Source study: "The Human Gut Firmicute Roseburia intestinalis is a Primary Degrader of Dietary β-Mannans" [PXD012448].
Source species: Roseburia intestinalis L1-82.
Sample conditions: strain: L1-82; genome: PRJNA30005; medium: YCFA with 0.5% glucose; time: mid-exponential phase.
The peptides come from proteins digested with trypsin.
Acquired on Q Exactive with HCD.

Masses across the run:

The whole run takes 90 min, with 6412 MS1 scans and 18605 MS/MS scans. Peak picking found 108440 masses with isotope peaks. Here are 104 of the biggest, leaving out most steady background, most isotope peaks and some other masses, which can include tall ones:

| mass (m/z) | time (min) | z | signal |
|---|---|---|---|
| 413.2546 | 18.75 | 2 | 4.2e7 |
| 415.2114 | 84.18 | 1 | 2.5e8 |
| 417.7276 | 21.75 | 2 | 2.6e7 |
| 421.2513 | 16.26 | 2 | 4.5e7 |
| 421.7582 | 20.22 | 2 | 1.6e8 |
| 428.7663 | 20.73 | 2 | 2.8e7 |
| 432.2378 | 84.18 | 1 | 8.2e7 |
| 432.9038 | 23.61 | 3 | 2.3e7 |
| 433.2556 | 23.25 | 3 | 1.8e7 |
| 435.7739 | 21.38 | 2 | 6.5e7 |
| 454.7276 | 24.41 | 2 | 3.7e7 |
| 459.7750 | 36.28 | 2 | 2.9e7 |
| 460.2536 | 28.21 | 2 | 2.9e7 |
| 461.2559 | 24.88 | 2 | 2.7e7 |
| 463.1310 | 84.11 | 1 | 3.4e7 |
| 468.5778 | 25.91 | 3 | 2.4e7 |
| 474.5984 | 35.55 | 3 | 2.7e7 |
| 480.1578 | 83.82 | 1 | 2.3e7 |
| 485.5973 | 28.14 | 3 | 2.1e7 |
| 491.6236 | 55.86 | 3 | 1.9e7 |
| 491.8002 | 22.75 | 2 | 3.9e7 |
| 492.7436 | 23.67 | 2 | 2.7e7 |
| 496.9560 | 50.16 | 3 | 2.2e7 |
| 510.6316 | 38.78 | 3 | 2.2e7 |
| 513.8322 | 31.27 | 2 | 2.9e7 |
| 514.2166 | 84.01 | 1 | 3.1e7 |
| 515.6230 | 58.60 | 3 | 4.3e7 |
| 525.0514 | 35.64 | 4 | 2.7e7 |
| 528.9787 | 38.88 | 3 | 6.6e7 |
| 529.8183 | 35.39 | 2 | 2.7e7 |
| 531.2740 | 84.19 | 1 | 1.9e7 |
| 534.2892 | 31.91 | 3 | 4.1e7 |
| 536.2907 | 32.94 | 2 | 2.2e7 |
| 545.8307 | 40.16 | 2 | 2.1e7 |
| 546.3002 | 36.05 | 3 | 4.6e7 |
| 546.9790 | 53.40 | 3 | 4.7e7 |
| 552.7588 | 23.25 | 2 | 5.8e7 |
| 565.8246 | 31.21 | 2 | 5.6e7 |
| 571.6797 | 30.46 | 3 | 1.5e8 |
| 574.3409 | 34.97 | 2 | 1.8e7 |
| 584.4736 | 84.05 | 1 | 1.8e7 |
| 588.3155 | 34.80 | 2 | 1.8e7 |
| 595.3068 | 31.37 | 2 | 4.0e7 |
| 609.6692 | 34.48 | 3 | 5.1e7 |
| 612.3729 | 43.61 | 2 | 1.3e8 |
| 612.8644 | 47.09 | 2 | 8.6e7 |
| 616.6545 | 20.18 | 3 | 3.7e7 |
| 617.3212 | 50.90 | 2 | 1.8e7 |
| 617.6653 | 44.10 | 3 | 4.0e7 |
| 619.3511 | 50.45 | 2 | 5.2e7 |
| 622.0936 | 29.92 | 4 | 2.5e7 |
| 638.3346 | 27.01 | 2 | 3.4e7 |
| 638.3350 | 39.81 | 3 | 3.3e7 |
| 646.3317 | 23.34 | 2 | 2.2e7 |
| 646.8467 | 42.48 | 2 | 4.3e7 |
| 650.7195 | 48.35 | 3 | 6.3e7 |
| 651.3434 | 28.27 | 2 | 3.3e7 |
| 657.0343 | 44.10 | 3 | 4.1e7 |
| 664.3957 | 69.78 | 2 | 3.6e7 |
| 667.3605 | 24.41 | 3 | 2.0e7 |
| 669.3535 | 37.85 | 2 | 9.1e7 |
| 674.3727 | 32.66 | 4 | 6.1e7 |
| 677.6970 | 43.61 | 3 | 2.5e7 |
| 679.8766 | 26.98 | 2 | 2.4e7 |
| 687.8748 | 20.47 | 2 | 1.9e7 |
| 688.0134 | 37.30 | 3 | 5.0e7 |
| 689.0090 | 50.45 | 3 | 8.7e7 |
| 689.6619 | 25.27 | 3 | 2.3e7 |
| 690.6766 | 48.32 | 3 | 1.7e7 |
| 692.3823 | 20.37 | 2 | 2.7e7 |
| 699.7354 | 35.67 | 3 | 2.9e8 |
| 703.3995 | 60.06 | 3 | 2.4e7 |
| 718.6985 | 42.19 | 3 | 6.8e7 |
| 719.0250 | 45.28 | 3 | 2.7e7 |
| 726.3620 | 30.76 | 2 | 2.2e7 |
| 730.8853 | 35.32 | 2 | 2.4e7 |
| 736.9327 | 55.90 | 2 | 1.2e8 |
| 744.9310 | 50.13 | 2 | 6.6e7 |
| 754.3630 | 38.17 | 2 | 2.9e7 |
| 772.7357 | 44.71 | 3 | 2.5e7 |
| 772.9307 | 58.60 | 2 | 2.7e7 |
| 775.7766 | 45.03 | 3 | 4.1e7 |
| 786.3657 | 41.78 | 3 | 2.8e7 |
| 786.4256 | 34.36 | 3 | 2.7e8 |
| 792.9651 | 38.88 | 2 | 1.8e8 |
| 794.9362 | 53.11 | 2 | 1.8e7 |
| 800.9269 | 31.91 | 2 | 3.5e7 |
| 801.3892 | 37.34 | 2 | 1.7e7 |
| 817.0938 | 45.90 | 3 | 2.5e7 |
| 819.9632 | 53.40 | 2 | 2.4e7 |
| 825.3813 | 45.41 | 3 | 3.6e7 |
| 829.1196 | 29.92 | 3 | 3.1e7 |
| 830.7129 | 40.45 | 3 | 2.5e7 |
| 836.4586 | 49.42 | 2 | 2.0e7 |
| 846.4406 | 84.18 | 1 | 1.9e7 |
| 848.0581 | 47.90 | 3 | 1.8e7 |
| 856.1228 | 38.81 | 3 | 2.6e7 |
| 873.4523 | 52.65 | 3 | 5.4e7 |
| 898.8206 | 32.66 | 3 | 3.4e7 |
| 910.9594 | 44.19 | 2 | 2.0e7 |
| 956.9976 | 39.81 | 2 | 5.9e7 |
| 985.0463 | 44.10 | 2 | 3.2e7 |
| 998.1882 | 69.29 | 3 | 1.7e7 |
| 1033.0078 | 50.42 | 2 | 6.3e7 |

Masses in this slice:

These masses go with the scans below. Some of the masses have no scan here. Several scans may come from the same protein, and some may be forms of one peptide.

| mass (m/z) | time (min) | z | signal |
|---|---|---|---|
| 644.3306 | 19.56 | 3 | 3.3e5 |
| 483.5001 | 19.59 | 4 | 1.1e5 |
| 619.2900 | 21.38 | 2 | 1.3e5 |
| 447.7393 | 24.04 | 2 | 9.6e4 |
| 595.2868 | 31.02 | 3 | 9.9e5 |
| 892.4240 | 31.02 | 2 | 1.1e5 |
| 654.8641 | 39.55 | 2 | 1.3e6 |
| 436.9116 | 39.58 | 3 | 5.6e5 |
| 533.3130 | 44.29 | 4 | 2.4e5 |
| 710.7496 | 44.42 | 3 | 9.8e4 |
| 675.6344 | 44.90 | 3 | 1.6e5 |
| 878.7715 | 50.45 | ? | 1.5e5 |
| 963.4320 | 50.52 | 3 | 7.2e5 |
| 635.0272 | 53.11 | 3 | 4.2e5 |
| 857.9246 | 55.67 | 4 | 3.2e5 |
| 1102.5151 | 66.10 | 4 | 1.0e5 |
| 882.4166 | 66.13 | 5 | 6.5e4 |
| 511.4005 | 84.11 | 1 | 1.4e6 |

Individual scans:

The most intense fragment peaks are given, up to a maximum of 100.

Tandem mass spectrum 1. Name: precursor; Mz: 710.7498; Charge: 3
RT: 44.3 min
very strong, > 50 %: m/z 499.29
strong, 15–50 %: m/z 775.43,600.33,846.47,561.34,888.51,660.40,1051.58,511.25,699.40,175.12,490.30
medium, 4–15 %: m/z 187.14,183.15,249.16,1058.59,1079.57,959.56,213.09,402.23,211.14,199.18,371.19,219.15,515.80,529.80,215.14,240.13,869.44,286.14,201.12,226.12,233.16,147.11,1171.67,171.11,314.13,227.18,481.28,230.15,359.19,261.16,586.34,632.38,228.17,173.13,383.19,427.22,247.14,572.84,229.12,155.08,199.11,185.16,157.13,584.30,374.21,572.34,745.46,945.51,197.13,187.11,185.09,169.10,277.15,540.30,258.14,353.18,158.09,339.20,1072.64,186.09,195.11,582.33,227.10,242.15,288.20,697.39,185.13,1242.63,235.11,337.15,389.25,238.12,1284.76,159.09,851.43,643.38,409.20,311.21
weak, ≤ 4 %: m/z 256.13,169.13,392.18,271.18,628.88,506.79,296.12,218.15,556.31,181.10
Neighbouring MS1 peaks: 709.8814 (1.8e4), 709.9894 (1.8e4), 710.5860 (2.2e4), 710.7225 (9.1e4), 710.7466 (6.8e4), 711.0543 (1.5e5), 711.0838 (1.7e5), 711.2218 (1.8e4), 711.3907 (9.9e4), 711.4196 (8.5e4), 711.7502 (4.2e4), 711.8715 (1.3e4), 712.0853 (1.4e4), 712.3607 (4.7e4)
Ions assigned: 147.11 y1 +K, 218.15 y2 +A, 402.23 y4 +PS, 499.29 y5 +P, 600.33 y6 +T, 699.40 y7 +V, 846.47 y8 +F, 959.56 y9 +L, 1072.64 y10 +L, 228.17 b2 +VK, 632.38 b5 +EKF, 945.51 b8 +PDT, 1058.59 b9 +L, 529.80 b9^2, 1171.67 b10 +L, 586.34 b10^2, 1284.76 b11 +L, 201.12 y2-17, 481.28 y5-18, 582.33 y6-18, 211.14 b2-17, 339.20 b3-18, 238.12 int PSA-18, 256.13 int PSA, 296.12 int PDT-18, 314.13 int PDT, 353.18 int PPSA, 383.19 int TPPS, 427.22 int PDTL, 540.30 int PDTLL
Peptide matches:
1. VKEKFPDTLLLFVTPPSAK: 0.99
Probable co-eluting peptide: TKEPGALGDPLYLDVATTLR/3 at m/z 710.72, with 175.12 y1, 230.15 b2, 288.20 y2, 359.19 b3, 389.25 y3, 490.30 y4, 561.34 y5, 584.30 b6, 660.40 y6, 775.43 y7, 869.44 b9, 888.51 y8, 1051.58 y9, 1079.57 b11, 1242.63 b12

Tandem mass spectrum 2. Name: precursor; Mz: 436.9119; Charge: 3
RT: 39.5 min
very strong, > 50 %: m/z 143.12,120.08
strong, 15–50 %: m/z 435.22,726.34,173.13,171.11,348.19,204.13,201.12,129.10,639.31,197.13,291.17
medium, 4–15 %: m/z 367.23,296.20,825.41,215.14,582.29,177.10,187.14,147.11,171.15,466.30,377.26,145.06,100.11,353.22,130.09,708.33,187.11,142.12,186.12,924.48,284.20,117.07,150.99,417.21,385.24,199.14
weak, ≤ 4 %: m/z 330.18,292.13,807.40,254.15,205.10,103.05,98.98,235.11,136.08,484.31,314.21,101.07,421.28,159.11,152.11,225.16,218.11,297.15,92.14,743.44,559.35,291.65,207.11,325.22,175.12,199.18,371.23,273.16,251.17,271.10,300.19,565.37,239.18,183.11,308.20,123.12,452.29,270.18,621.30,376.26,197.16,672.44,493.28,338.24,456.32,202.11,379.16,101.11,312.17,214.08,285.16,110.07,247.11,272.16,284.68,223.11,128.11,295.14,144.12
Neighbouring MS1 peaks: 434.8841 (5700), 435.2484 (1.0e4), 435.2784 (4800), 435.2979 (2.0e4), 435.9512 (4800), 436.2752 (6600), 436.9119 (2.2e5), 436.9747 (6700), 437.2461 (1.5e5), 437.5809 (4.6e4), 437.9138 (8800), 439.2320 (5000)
Ions assigned: 147.11 y1 +K, 204.13 y2 +G, 291.17 y3 +S, 348.19 y4 +G, 435.22 y5 +S, 218.11 y5^2, 582.29 y6 +F, 291.65 y6^2, 639.31 y7 +G, 726.34 y8 +S, 825.41 y9 +V, 924.48 y10 +V, 171.11 b2 +GI, 284.20 b3 +L, 385.24 b4 +T, 484.31 b5 +V, 129.10 y1-18, 130.09 y1-17, 186.12 y2-18, 187.11 y2-17, 273.16 y3-18, 330.18 y4-18, 417.21 y5-18, 621.30 y7-18, 708.33 y8-18, 807.40 y9-18, 367.23 b4-18, 466.30 b5-18, 565.37 b6-18, 143.12 a2, 456.32 a5, 117.07 int SG-28, 145.06 int SG, 171.15 int VV-28, 173.13 int TV-28, 177.10 int GF-28, 183.11 int TV-18, 187.14 int LT-28, 197.13 int LT-18, 199.14 int VV, 201.12 int TV, 205.10 int GF, 207.11 int FS-28, 215.14 int LT, 235.11 int FS, 292.13 int SGF, 296.20 int LTV-18, 300.19 int TVV, 314.21 int LTV, 379.16 int SGFS, 101.11 K immonium, 120.08 F immonium
Peptide matches:
1. GILTVVSGFSGSGK: 0.99

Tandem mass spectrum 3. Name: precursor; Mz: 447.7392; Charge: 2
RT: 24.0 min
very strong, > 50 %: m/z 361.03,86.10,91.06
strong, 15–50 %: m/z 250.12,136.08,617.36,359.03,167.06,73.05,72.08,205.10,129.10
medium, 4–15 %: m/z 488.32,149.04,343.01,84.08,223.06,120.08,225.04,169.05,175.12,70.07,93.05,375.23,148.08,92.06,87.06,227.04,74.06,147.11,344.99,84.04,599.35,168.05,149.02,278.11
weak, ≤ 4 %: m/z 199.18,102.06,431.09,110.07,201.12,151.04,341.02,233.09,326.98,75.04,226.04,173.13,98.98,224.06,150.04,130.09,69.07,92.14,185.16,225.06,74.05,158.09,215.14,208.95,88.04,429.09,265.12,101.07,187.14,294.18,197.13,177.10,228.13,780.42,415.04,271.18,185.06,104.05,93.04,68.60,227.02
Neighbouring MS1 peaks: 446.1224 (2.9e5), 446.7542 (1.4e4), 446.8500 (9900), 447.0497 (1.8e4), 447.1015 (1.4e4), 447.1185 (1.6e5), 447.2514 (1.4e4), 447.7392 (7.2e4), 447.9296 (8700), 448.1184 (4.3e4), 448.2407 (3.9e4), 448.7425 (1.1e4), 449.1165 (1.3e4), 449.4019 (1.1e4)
Ions assigned: -
Peptide matches: no confident match

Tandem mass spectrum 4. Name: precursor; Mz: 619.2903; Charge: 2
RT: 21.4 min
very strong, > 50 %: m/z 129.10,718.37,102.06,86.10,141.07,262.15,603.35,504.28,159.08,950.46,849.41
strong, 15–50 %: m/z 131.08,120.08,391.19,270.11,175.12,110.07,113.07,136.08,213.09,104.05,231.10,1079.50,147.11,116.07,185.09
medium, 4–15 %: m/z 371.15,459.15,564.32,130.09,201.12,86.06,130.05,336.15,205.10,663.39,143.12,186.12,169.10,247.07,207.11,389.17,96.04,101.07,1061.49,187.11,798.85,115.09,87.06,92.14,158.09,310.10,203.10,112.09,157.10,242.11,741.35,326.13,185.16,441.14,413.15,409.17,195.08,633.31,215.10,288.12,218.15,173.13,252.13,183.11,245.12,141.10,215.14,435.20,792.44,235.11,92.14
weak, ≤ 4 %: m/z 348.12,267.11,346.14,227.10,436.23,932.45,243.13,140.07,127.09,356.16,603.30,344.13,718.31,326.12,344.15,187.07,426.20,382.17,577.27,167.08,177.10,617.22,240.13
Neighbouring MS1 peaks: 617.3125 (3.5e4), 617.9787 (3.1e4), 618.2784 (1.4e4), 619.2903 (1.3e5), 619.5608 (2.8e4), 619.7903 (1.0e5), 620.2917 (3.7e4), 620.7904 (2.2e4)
Ions assigned: 175.12 y1 +R, 262.15 y2 +S, 391.19 y3 +E, 504.28 y4 +I, 603.35 y5 +V, 718.37 y6 +D, 849.41 y7 +M, 950.46 y8 +T, 1079.50 y9 +E, 159.08 b2 +GT, 288.12 b3 +E, 389.17 b4 +T, 158.09 y1-17, 245.12 y2-17, 932.45 y8-18, 1061.49 y9-18, 141.07 b2-18, 270.11 b3-18, 371.15 b4-18, 617.22 b6-18, 131.08 a2, 187.11 int DV-28, 203.10 int TE-28, 213.09 int TE-18, 215.10 int DV, 215.14 int IE-28, 231.10 int TE, 243.13 int IE, 247.07 int MD, 346.14 int MDV, 348.12 int TMD, 86.10 L/I immonium, 102.06 E immonium, 104.05 M immonium, 112.09 R-17 immonium
Peptide matches:
1. GTETMDVIESR: 0.99

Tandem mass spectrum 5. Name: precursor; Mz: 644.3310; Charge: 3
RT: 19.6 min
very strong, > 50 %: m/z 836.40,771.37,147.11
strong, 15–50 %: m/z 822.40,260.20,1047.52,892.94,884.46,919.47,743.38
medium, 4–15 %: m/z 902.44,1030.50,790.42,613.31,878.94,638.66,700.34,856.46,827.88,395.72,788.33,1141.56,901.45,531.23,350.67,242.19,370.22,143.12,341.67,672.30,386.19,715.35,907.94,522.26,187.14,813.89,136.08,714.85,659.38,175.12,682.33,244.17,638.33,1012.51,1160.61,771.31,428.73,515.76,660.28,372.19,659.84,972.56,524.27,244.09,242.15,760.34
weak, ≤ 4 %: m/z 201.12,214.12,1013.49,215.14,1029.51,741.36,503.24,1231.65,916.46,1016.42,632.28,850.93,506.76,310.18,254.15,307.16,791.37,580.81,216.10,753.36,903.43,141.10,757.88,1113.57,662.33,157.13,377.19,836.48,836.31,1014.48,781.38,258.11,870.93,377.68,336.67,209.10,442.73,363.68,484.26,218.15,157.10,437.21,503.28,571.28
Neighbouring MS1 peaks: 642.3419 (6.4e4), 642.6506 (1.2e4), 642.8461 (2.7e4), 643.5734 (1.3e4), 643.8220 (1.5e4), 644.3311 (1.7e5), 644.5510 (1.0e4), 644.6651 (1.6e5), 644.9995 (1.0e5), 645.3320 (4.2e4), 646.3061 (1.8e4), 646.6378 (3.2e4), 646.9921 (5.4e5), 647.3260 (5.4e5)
Ions assigned: 147.11 y1 +K, 260.20 y2 +L, 503.28 y4 +NE, 659.38 y5 +R, 790.42 y6 +M, 395.72 y6^2, 919.47 y7 +E, 1047.52 y8 +Q, 524.27 y8^2, 1160.61 y9 +I, 580.81 y9^2, 1231.65 y10 +A, 659.84 y11^2 +S, 781.38 y13^2 +NE, 916.46 y15^2 +NR, 214.12 b2 +VN, 370.22 b3 +R, 484.26 b4 +N, 613.31 b5 +E, 307.16 b5^2, 700.34 b6 +S, 350.67 b6^2, 771.37 b7 +A, 386.19 b7^2, 884.46 b8 +I, 442.73 b8^2, 1012.51 b9 +Q, 506.76 b9^2, 1141.56 b10 +E, 571.28 b10^2, 714.85 b12^2 +MR, 836.40 b14^2 +NE, 892.94 b15^2 +L, 242.19 y2-18, 902.44 y7-17, 1029.51 y8-18, 1030.50 y8-17, 515.76 y8-17^2, 850.93 y14-17^2, 907.94 y15-17^2, 682.33 b6-18, 341.67 b6-18^2, 753.36 b7-18, 377.19 b7-18^2, 377.68 b7-17^2, 827.88 b14-17^2, 743.38 a7, 856.46 a8, 1113.57 a10, 638.33 precursor-18^3, 638.66 precursor-17^3, 216.10 int NE-28, 242.15 int IQ, 244.09 int NE, 258.11 int QE, 531.23 int EMRN, 715.35 b12^2 13C
Peptide matches:
1. VNRNESAIQEMRNELK: 0.99

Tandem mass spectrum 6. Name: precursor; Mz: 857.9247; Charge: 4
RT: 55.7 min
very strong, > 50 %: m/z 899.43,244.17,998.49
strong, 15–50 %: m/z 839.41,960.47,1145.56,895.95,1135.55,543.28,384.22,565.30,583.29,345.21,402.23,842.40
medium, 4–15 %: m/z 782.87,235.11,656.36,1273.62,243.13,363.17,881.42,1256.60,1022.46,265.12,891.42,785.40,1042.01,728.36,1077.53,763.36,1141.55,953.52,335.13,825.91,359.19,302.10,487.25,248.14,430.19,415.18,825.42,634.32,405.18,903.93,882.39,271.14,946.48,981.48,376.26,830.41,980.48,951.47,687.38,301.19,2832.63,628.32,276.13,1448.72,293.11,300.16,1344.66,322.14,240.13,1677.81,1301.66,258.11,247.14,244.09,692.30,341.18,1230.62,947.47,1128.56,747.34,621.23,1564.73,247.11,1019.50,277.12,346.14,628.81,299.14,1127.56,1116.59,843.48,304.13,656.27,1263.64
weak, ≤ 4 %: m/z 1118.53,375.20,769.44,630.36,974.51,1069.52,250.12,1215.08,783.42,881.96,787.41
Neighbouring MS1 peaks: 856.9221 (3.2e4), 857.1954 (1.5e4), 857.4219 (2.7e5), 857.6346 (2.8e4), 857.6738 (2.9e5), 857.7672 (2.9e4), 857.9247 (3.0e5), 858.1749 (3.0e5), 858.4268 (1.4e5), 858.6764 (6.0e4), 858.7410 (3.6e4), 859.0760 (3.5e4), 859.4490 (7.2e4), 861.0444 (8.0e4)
Ions assigned: 244.17 y2 +PK, 345.21 y3 +T, 402.23 y4 +G, 565.30 y5 +Y, 728.36 y6 +Y, 842.40 y7 +N, 899.43 y8 +G, 998.49 y9 +V, 1145.56 y10 +F, 1273.62 y11 +Q, 1344.66 y12 +A, 359.19 b3 +TKE, 487.25 b4 +Q, 634.32 b5 +F, 763.36 b6 +E, 891.42 b7 +Q, 1022.46 b8 +M, 1135.55 b9 +I, 1263.64 b10 +K, 747.34 b12^2 +DD, 1564.73 b13 +A, 782.87 b13^2, 1677.81 b14 +L, 839.41 b14^2, 895.95 b15^2 +I, 960.47 b16^2 +E, 1042.01 b17^2 +Y, 1077.53 b18^2 +A, 1141.55 b19^2 +Q, 1215.08 b20^2 +F, 384.22 y4-18, 881.42 y8-18, 882.39 y8-17, 980.48 y9-18, 1127.56 y10-18, 1256.60 y11-17, 341.18 b3-18, 1118.53 b9-17, 830.41 b14-18^2, 951.47 b16-18^2, 235.11 int YA, 243.13 int IE, 247.14 int FV, 248.14 int QF-28, 258.11 int EQ, 265.12 int EY-28, 271.14 int VGN, 276.13 int QF, 277.12 int FE, 293.11 int EY, 300.16 int DAL, 302.10 int DDA, 304.13 int YGT-18, 322.14 int YGT, 335.13 int GNY, 363.17 int YAQ, 375.20 int QFV, 405.18 int EQF, 415.18 int DDAL, 430.19 int KDDA, 981.48 y9-18 13C, 1128.56 y10-18 13C
Peptide matches:
1. TKEQFEQMIKDDALIEYAQFVGNYYGTPK via the M+2 peak: 0.99

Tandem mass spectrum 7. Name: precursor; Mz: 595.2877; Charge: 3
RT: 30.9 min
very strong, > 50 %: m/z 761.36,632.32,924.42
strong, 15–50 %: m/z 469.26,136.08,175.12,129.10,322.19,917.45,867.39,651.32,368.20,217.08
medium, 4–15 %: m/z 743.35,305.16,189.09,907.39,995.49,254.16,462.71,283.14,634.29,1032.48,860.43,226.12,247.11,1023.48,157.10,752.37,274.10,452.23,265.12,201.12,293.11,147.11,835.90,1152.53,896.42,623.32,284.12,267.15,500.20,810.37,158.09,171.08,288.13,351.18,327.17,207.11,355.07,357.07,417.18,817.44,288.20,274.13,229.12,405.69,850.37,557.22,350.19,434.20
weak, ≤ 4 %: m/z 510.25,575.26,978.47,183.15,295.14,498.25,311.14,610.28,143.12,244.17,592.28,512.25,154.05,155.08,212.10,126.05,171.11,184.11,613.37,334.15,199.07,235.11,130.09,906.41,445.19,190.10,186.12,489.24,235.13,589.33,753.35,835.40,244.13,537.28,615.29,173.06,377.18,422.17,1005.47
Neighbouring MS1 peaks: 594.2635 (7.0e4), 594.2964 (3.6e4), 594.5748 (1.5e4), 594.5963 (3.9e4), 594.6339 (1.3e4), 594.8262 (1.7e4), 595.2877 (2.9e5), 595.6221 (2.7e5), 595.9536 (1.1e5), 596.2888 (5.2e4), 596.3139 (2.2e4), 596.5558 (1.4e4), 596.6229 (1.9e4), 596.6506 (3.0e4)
Ions assigned: 175.12 y1 +R, 322.19 y2 +F, 469.26 y3 +F, 235.13 y3^2, 632.32 y4 +Y, 761.36 y5 +E, 860.43 y6 +V, 917.45 y7 +G, 1032.48 y8 +D, 835.40 y14^2, 212.10 b2 +NP, 368.20 b3 +R, 651.32 b6 +PGE, 752.37 b7 +T, 867.39 b8 +D, 434.20 b8^2, 924.42 b9 +G, 462.71 b9^2, 1023.48 b10 +V, 512.25 b10^2, 1152.53 b11 +E, 158.09 y1-17, 305.16 y2-17, 452.23 y3-17, 615.29 y4-17, 743.35 y5-18, 350.19 b3-18, 351.18 b3-17, 850.37 b8-17, 906.41 b9-18, 907.39 b9-17, 1005.47 b10-18, 184.11 a2, 623.32 a6, 896.42 a9, 995.49 a10, 129.10 int GV-28, 155.08 int PG, 157.10 int GV, 173.06 int DG, 189.09 int TD-28, 199.07 int TD-18, 201.12 int VE-28, 217.08 int TD, 229.12 int VE, 254.16 int PR, 265.12 int EY-28, 267.15 int FF-28, 274.10 int TDG, 283.14 int YF-28, 284.12 int PGE, 293.11 int EY, 295.14 int FF, 311.14 int YF, 500.20 int PGETD, 537.28 int PRPGE, 557.22 int PGETDG, 136.08 Y immonium, 835.90 y14^2 13C
Peptide matches:
1. NPRPGETDGVEYFFR: 0.99

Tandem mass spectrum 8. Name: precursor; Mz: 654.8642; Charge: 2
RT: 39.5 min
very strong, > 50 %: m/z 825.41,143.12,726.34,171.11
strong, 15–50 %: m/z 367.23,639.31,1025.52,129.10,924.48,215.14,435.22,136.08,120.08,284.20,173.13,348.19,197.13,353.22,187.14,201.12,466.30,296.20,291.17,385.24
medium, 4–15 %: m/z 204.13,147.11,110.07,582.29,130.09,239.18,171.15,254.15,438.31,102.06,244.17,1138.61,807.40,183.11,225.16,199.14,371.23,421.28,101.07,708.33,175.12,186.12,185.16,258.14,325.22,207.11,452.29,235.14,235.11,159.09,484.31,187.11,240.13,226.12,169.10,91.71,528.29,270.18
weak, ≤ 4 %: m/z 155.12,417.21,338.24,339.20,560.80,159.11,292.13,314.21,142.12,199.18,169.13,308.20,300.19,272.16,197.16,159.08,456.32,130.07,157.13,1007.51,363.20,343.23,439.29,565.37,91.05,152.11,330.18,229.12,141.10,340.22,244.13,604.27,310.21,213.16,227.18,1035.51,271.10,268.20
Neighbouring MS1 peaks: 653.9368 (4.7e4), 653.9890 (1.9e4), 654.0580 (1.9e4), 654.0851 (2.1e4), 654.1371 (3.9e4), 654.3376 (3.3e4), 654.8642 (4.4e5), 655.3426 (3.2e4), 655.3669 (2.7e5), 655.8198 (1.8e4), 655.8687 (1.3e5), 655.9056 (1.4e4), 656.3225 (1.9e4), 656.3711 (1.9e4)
Same neutral mass as scan 2, in a different charge state and at about the same time. Recurring here: scan 2's y3, y4, y5, y6, y7, y8, y9 and y10.
Ions assigned: 147.11 y1 +K, 204.13 y2 +G, 291.17 y3 +S, 348.19 y4 +G, 435.22 y5 +S, 582.29 y6 +F, 639.31 y7 +G, 726.34 y8 +S, 825.41 y9 +V, 924.48 y10 +V, 1025.52 y11 +T, 1138.61 y12 +L, 171.11 b2 +GI, 284.20 b3 +L, 385.24 b4 +T, 484.31 b5 +V, 129.10 y1-18, 130.09 y1-17, 186.12 y2-18, 187.11 y2-17, 330.18 y4-18, 417.21 y5-18, 708.33 y8-18, 807.40 y9-18, 1007.51 y11-18, 560.80 y12-18^2, 367.23 b4-18, 466.30 b5-18, 565.37 b6-18, 143.12 a2, 456.32 a5, 171.15 int VV-28, 173.13 int TV-28, 183.11 int TV-18, 187.14 int LT-28, 197.13 int LT-18, 199.14 int VV, 199.18 int IL-28, 201.12 int TV, 207.11 int FS-28, 215.14 int LT, 226.12 int VSG-18, 227.18 int IL, 235.11 int FS, 244.13 int VSG, 292.13 int SGF, 296.20 int LTV-18, 300.19 int TVV, 314.21 int LTV, 120.08 F immonium
Peptide matches:
1. GILTVVSGFSGSGK: 0.99

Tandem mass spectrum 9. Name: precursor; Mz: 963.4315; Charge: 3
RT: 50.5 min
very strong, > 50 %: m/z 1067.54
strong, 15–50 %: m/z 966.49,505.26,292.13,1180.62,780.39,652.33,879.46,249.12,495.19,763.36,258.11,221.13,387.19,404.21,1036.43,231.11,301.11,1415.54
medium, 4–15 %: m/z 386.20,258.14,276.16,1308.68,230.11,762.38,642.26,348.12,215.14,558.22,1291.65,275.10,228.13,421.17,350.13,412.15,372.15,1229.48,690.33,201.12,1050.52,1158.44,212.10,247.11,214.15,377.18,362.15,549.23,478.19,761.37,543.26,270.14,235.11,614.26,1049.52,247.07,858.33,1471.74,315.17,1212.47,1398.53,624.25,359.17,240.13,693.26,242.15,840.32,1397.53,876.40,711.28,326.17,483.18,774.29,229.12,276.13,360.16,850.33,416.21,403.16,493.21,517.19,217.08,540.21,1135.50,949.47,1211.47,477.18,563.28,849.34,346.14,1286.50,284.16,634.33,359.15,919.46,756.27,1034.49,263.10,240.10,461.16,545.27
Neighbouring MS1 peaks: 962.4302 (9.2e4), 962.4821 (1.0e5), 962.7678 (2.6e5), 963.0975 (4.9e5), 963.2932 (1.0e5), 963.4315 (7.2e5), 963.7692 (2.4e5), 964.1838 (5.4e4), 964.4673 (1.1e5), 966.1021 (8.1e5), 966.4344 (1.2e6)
Ions assigned: -
Peptide matches: no peptide assigned

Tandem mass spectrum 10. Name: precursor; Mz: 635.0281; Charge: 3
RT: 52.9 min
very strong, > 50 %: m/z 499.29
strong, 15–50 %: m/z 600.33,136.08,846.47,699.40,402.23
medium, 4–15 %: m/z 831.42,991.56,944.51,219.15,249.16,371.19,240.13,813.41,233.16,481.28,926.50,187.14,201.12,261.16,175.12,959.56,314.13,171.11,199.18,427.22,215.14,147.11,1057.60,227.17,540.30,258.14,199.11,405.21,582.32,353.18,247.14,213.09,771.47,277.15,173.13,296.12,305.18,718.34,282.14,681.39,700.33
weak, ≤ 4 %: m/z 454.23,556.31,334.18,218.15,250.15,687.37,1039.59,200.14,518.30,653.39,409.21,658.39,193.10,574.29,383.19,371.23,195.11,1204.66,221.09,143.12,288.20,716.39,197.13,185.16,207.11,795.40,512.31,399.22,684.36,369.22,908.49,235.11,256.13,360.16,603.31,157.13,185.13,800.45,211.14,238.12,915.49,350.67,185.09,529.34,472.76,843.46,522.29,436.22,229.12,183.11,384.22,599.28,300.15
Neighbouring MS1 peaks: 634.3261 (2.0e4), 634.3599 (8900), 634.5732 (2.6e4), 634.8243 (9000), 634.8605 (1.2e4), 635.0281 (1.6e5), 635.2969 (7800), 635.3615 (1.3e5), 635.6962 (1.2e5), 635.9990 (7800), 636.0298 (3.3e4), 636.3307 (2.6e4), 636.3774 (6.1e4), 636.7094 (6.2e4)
Compared with scan 1, the neutral mass is about 227.17 Da lighter. Recurring here: that scan's y1, y2, y4, y5, y6, y7, y8 and y9. Shifted by that mass, divided by the ion's charge: that scan's b5 to 405.21 (b3 here), b8 to 718.34 (b6 here), b9 to 831.42 (b7 here), b10 to 944.51 (b8 here), b10^2 to 472.76 (b8^2 here).
Ions assigned: 147.11 y1 +K, 218.15 y2 +A, 305.18 y3 +S, 402.23 y4 +P, 499.29 y5 +P, 250.15 y5^2, 600.33 y6 +T, 699.40 y7 +V, 846.47 y8 +F, 959.56 y9 +L, 258.14 b2 +EK, 405.21 b3 +F, 718.34 b6 +PDT, 831.42 b7 +L, 944.51 b8 +L, 472.76 b8^2, 1057.60 b9 +L, 1204.66 b10 +F, 843.46 b15^2, 200.14 y2-18, 201.12 y2-17, 384.22 y4-18, 481.28 y5-18, 582.32 y6-18, 681.39 y7-18, 240.13 b2-18, 599.28 b5-18, 700.33 b6-18, 350.67 b6-18^2, 813.41 b7-18, 926.50 b8-18, 1039.59 b9-18, 171.11 int TP-28, 185.09 int PS, 187.14 int TL-28, 195.11 int PP, 197.13 int TL-18, 199.11 int TP, 199.18 int LL-28, 213.09 int PD, 215.14 int TL, 219.15 int FV-28, 227.17 int LL, 233.16 int LF-28, 238.12 int PSA-18, 247.14 int FV, 256.13 int PSA, 261.16 int LF, 282.14 int PPS, 296.12 int PDT-18, 314.13 int PDT, 353.18 int PPSA, 360.16 int FPD, 383.19 int TPPS, 427.22 int PDTL, 540.30 int PDTLL, 653.39 int PDTLLL
Peptide matches:
1. EKFPDTLLLFVTPPSAK: 0.99

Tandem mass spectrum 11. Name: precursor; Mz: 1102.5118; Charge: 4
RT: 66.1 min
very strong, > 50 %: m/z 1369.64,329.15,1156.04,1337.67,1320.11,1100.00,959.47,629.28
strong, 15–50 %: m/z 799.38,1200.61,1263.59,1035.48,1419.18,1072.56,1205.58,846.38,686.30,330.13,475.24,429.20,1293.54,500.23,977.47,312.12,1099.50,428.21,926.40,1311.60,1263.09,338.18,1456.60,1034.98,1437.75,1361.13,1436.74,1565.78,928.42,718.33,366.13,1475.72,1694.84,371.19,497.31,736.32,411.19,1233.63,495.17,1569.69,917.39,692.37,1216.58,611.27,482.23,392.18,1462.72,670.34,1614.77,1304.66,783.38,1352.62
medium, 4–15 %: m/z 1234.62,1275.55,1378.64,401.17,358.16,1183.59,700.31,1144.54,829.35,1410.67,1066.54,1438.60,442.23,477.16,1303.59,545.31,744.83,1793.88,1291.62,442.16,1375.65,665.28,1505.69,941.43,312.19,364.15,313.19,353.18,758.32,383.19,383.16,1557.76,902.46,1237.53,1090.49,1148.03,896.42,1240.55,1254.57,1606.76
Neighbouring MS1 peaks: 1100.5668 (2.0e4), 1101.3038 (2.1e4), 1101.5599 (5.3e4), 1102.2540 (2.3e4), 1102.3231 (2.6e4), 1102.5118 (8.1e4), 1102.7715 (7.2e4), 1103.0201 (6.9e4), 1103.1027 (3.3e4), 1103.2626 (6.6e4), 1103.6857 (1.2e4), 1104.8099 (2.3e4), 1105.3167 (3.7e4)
Ions assigned: 338.18 y2 +YR, 475.24 y3 +H, 718.33 y5 +NE, 846.38 y6 +Q, 959.47 y7 +I, 1072.56 y8 +I, 1200.61 y9 +Q, 1337.67 y10 +H, 1436.74 y11 +V, 1565.78 y12 +E, 1694.84 y13 +E, 1793.88 y14 +V, 977.47 y15^2 +C[Carbamidomethyl], 1034.98 y16^2 +D, 1099.50 y17^2 +E, 1156.04 y18^2 +L, 1205.58 y19^2 +V, 1263.09 y20^2 +D, 1320.11 y21^2 +N, 1369.64 y22^2 +V, 1419.18 y23^2 +V, 1475.72 y24^2 +L, 1614.77 y26^2 +DY, 429.20 b4, 500.23 b5 +A, 629.28 b6 +E, 686.30 b7 +G, 799.38 b8 +I, 928.42 b9 +E, 1293.54 b12 +SYD, 1456.60 b13 +Y, 1569.69 b14 +L, 700.31 y5-18, 829.35 y6-17, 1183.59 y9-17, 1090.49 y17-18^2, 1254.57 y20-17^2, 1311.60 y21-17^2, 1361.13 y22-17^2, 1410.67 y23-17^2, 411.19 b4-18, 482.23 b5-18, 611.27 b6-18, 1438.60 b13-18, 312.12 int EEA-18, 313.19 int VVN, 329.15 int VND, 330.13 int EEA, 358.16 int VEE, 366.13 int SYD, 371.19 int AEGI, 428.21 int VVND, 442.16 int YDY, 442.23 int NDVL, 495.17 int ESYD, 1035.48 y16^2 13C, 1100.00 y17^2 13C, 1263.59 y20^2 13C, 1437.75 y11 13C
Peptide matches:
1. AVEEAEGIESYDYLVVNDVLEDC[Carbamidomethyl]VEEVHQIIQNEHYR via the M+1 peak: 0.99

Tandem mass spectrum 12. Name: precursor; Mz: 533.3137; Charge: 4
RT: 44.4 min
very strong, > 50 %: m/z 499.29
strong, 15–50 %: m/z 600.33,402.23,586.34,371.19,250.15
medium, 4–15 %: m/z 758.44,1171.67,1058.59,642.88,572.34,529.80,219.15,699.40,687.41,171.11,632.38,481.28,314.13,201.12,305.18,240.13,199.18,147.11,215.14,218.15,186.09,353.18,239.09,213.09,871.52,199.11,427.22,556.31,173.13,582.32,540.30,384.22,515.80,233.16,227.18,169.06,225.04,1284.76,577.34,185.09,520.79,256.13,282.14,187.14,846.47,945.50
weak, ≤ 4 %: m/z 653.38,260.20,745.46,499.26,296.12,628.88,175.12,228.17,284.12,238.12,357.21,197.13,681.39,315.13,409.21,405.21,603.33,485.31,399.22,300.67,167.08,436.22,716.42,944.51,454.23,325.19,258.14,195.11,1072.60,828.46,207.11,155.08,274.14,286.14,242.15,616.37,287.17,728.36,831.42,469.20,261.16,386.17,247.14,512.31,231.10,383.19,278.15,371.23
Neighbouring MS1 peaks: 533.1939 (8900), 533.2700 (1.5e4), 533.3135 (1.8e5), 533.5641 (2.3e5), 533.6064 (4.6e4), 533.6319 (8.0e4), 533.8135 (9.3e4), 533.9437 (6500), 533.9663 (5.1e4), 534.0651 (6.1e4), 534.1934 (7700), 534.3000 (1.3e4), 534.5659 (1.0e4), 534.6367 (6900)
Same neutral mass as scan 1, in a different charge state and at about the same time. Recurring here: that scan's b11, y1, y2, y4, y5, y6, y7 and y8.
Ions assigned: 147.11 y1 +K, 218.15 y2 +A, 305.18 y3 +S, 402.23 y4 +P, 499.29 y5 +P, 250.15 y5^2, 600.33 y6 +T, 300.67 y6^2, 699.40 y7 +V, 846.47 y8 +F, 228.17 b2 +VK, 357.21 b3 +E, 485.31 b4 +K, 632.38 b5 +F, 945.50 b8 +PDT, 1058.59 b9 +L, 529.80 b9^2, 1171.67 b10 +L, 586.34 b10^2, 1284.76 b11 +L, 642.88 b11^2, 716.42 b12^2 +F, 201.12 y2-17, 287.17 y3-18, 384.22 y4-18, 481.28 y5-18, 582.32 y6-18, 681.39 y7-18, 828.46 y8-18, 520.79 b9-18^2, 577.34 b10-18^2, 167.08 int PS-18, 171.11 int TP-28, 185.09 int PS, 187.14 int TL-28, 195.11 int PP, 197.13 int TL-18, 199.11 int TP, 199.18 int LL-28, 213.09 int PD, 215.14 int TL, 219.15 int FV-28, 227.18 int LL, 233.16 int LF-28, 238.12 int PSA-18, 240.13 int KE-18, 247.14 int FV, 256.13 int PSA, 258.14 int KE, 261.16 int LF, 282.14 int PPS, 296.12 int PDT-18, 314.13 int PDT, 353.18 int PPSA, 383.19 int TPPS, 405.21 int EKF, 427.22 int PDTL, 540.30 int PDTLL, 653.38 int PDTLLL
Peptide matches:
1. VKEKFPDTLLLFVTPPSAK: 0.99
Probable co-eluting peptide: GQATEIQIAAENILK/3 at m/z 533.63, with 186.09 b2, 260.20 y2, 616.37 y5, 687.41 y6, 728.36 b7, 758.44 y7, 871.52 y8

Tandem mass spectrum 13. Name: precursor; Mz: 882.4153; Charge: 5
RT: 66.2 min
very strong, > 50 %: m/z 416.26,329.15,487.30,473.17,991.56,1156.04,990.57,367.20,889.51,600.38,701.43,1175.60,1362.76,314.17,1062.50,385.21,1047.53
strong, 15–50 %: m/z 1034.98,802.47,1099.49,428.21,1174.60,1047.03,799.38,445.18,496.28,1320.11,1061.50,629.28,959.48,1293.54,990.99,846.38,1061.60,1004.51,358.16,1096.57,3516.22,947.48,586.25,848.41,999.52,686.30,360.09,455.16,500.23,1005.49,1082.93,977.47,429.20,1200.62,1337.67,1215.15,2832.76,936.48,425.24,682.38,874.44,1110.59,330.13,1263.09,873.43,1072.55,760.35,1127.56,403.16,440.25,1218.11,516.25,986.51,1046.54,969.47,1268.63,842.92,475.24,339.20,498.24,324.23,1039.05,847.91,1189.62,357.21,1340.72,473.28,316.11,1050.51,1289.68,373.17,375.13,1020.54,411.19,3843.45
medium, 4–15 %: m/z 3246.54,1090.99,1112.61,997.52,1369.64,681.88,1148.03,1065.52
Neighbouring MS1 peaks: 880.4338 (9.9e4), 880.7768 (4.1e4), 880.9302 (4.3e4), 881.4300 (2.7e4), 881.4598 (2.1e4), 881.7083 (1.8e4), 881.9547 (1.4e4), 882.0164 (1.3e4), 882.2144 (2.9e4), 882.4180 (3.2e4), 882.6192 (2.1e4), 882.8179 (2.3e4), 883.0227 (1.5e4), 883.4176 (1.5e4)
Ions assigned: 475.24 y3 +HYR, 846.38 y6 +QNE, 959.48 y7 +I, 1072.55 y8 +I, 1200.62 y9 +Q, 1337.67 y10 +H, 847.91 y13^2 +EEV, 977.47 y15^2 +C[Carbamidomethyl]V, 1034.98 y16^2 +D, 1099.49 y17^2 +E, 1156.04 y18^2 +L, 1263.09 y20^2 +DV, 1320.11 y21^2 +N, 1369.64 y22^2 +V, 429.20 b4, 500.23 b5 +A, 629.28 b6 +E, 686.30 b7 +G, 799.38 b8 +I, 1293.54 b12, 1090.99 y17-17^2, 411.19 b4-18, 848.41 y13^2 13C
Peptide matches:
1. AVEEAEGIESYDYLVVNDVLEDC[Carbamidomethyl]VEEVHQIIQNEHYR via the M+2 peak: 0.99

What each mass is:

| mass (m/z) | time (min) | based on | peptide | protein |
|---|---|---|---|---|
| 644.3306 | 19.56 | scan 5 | VNRNESAIQEMRNELK | gmk |
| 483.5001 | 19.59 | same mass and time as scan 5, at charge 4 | VNRNESAIQEMRNELK | gmk |
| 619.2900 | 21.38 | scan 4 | GTETMDVIESR | gmk |
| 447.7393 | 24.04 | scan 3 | unknown | - |
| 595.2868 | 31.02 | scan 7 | NPRPGETDGVEYFFR | gmk |
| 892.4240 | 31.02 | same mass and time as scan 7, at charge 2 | NPRPGETDGVEYFFR | gmk |
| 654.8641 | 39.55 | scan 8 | GILTVVSGFSGSGK | gmk |
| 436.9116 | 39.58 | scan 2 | GILTVVSGFSGSGK | gmk |
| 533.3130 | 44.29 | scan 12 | VKEKFPDTLLLFVTPPSAK | gmk |
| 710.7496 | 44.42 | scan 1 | VKEKFPDTLLLFVTPPSAK | gmk |
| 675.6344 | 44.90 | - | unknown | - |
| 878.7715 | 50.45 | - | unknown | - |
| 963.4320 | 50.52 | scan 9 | unknown | - |
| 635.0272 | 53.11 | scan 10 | EKFPDTLLLFVTPPSAK | gmk |
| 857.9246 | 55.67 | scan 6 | TKEQFEQMIKDDALIEYAQFVGNYYGTPK via the M+2 peak | gmk |
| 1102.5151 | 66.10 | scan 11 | AVEEAEGIESYDYLVVNDVLEDC[Carbamidomethyl]VEEVHQIIQNEHYR via the M+1 peak | gmk |
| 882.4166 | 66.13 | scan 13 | AVEEAEGIESYDYLVVNDVLEDC[Carbamidomethyl]VEEVHQIIQNEHYR via the M+2 peak | gmk |
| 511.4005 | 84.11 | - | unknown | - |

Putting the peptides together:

- Scans 1, 2, 4, 5, 6, 7, 8, 10, 11, 12 and 13: 8 peptides of Guanylate kinase (gmk, C7G7Q0). These scans cover residues 8-21, 46-89, 114-132, 142-152 and 156-208 of its 212 residues.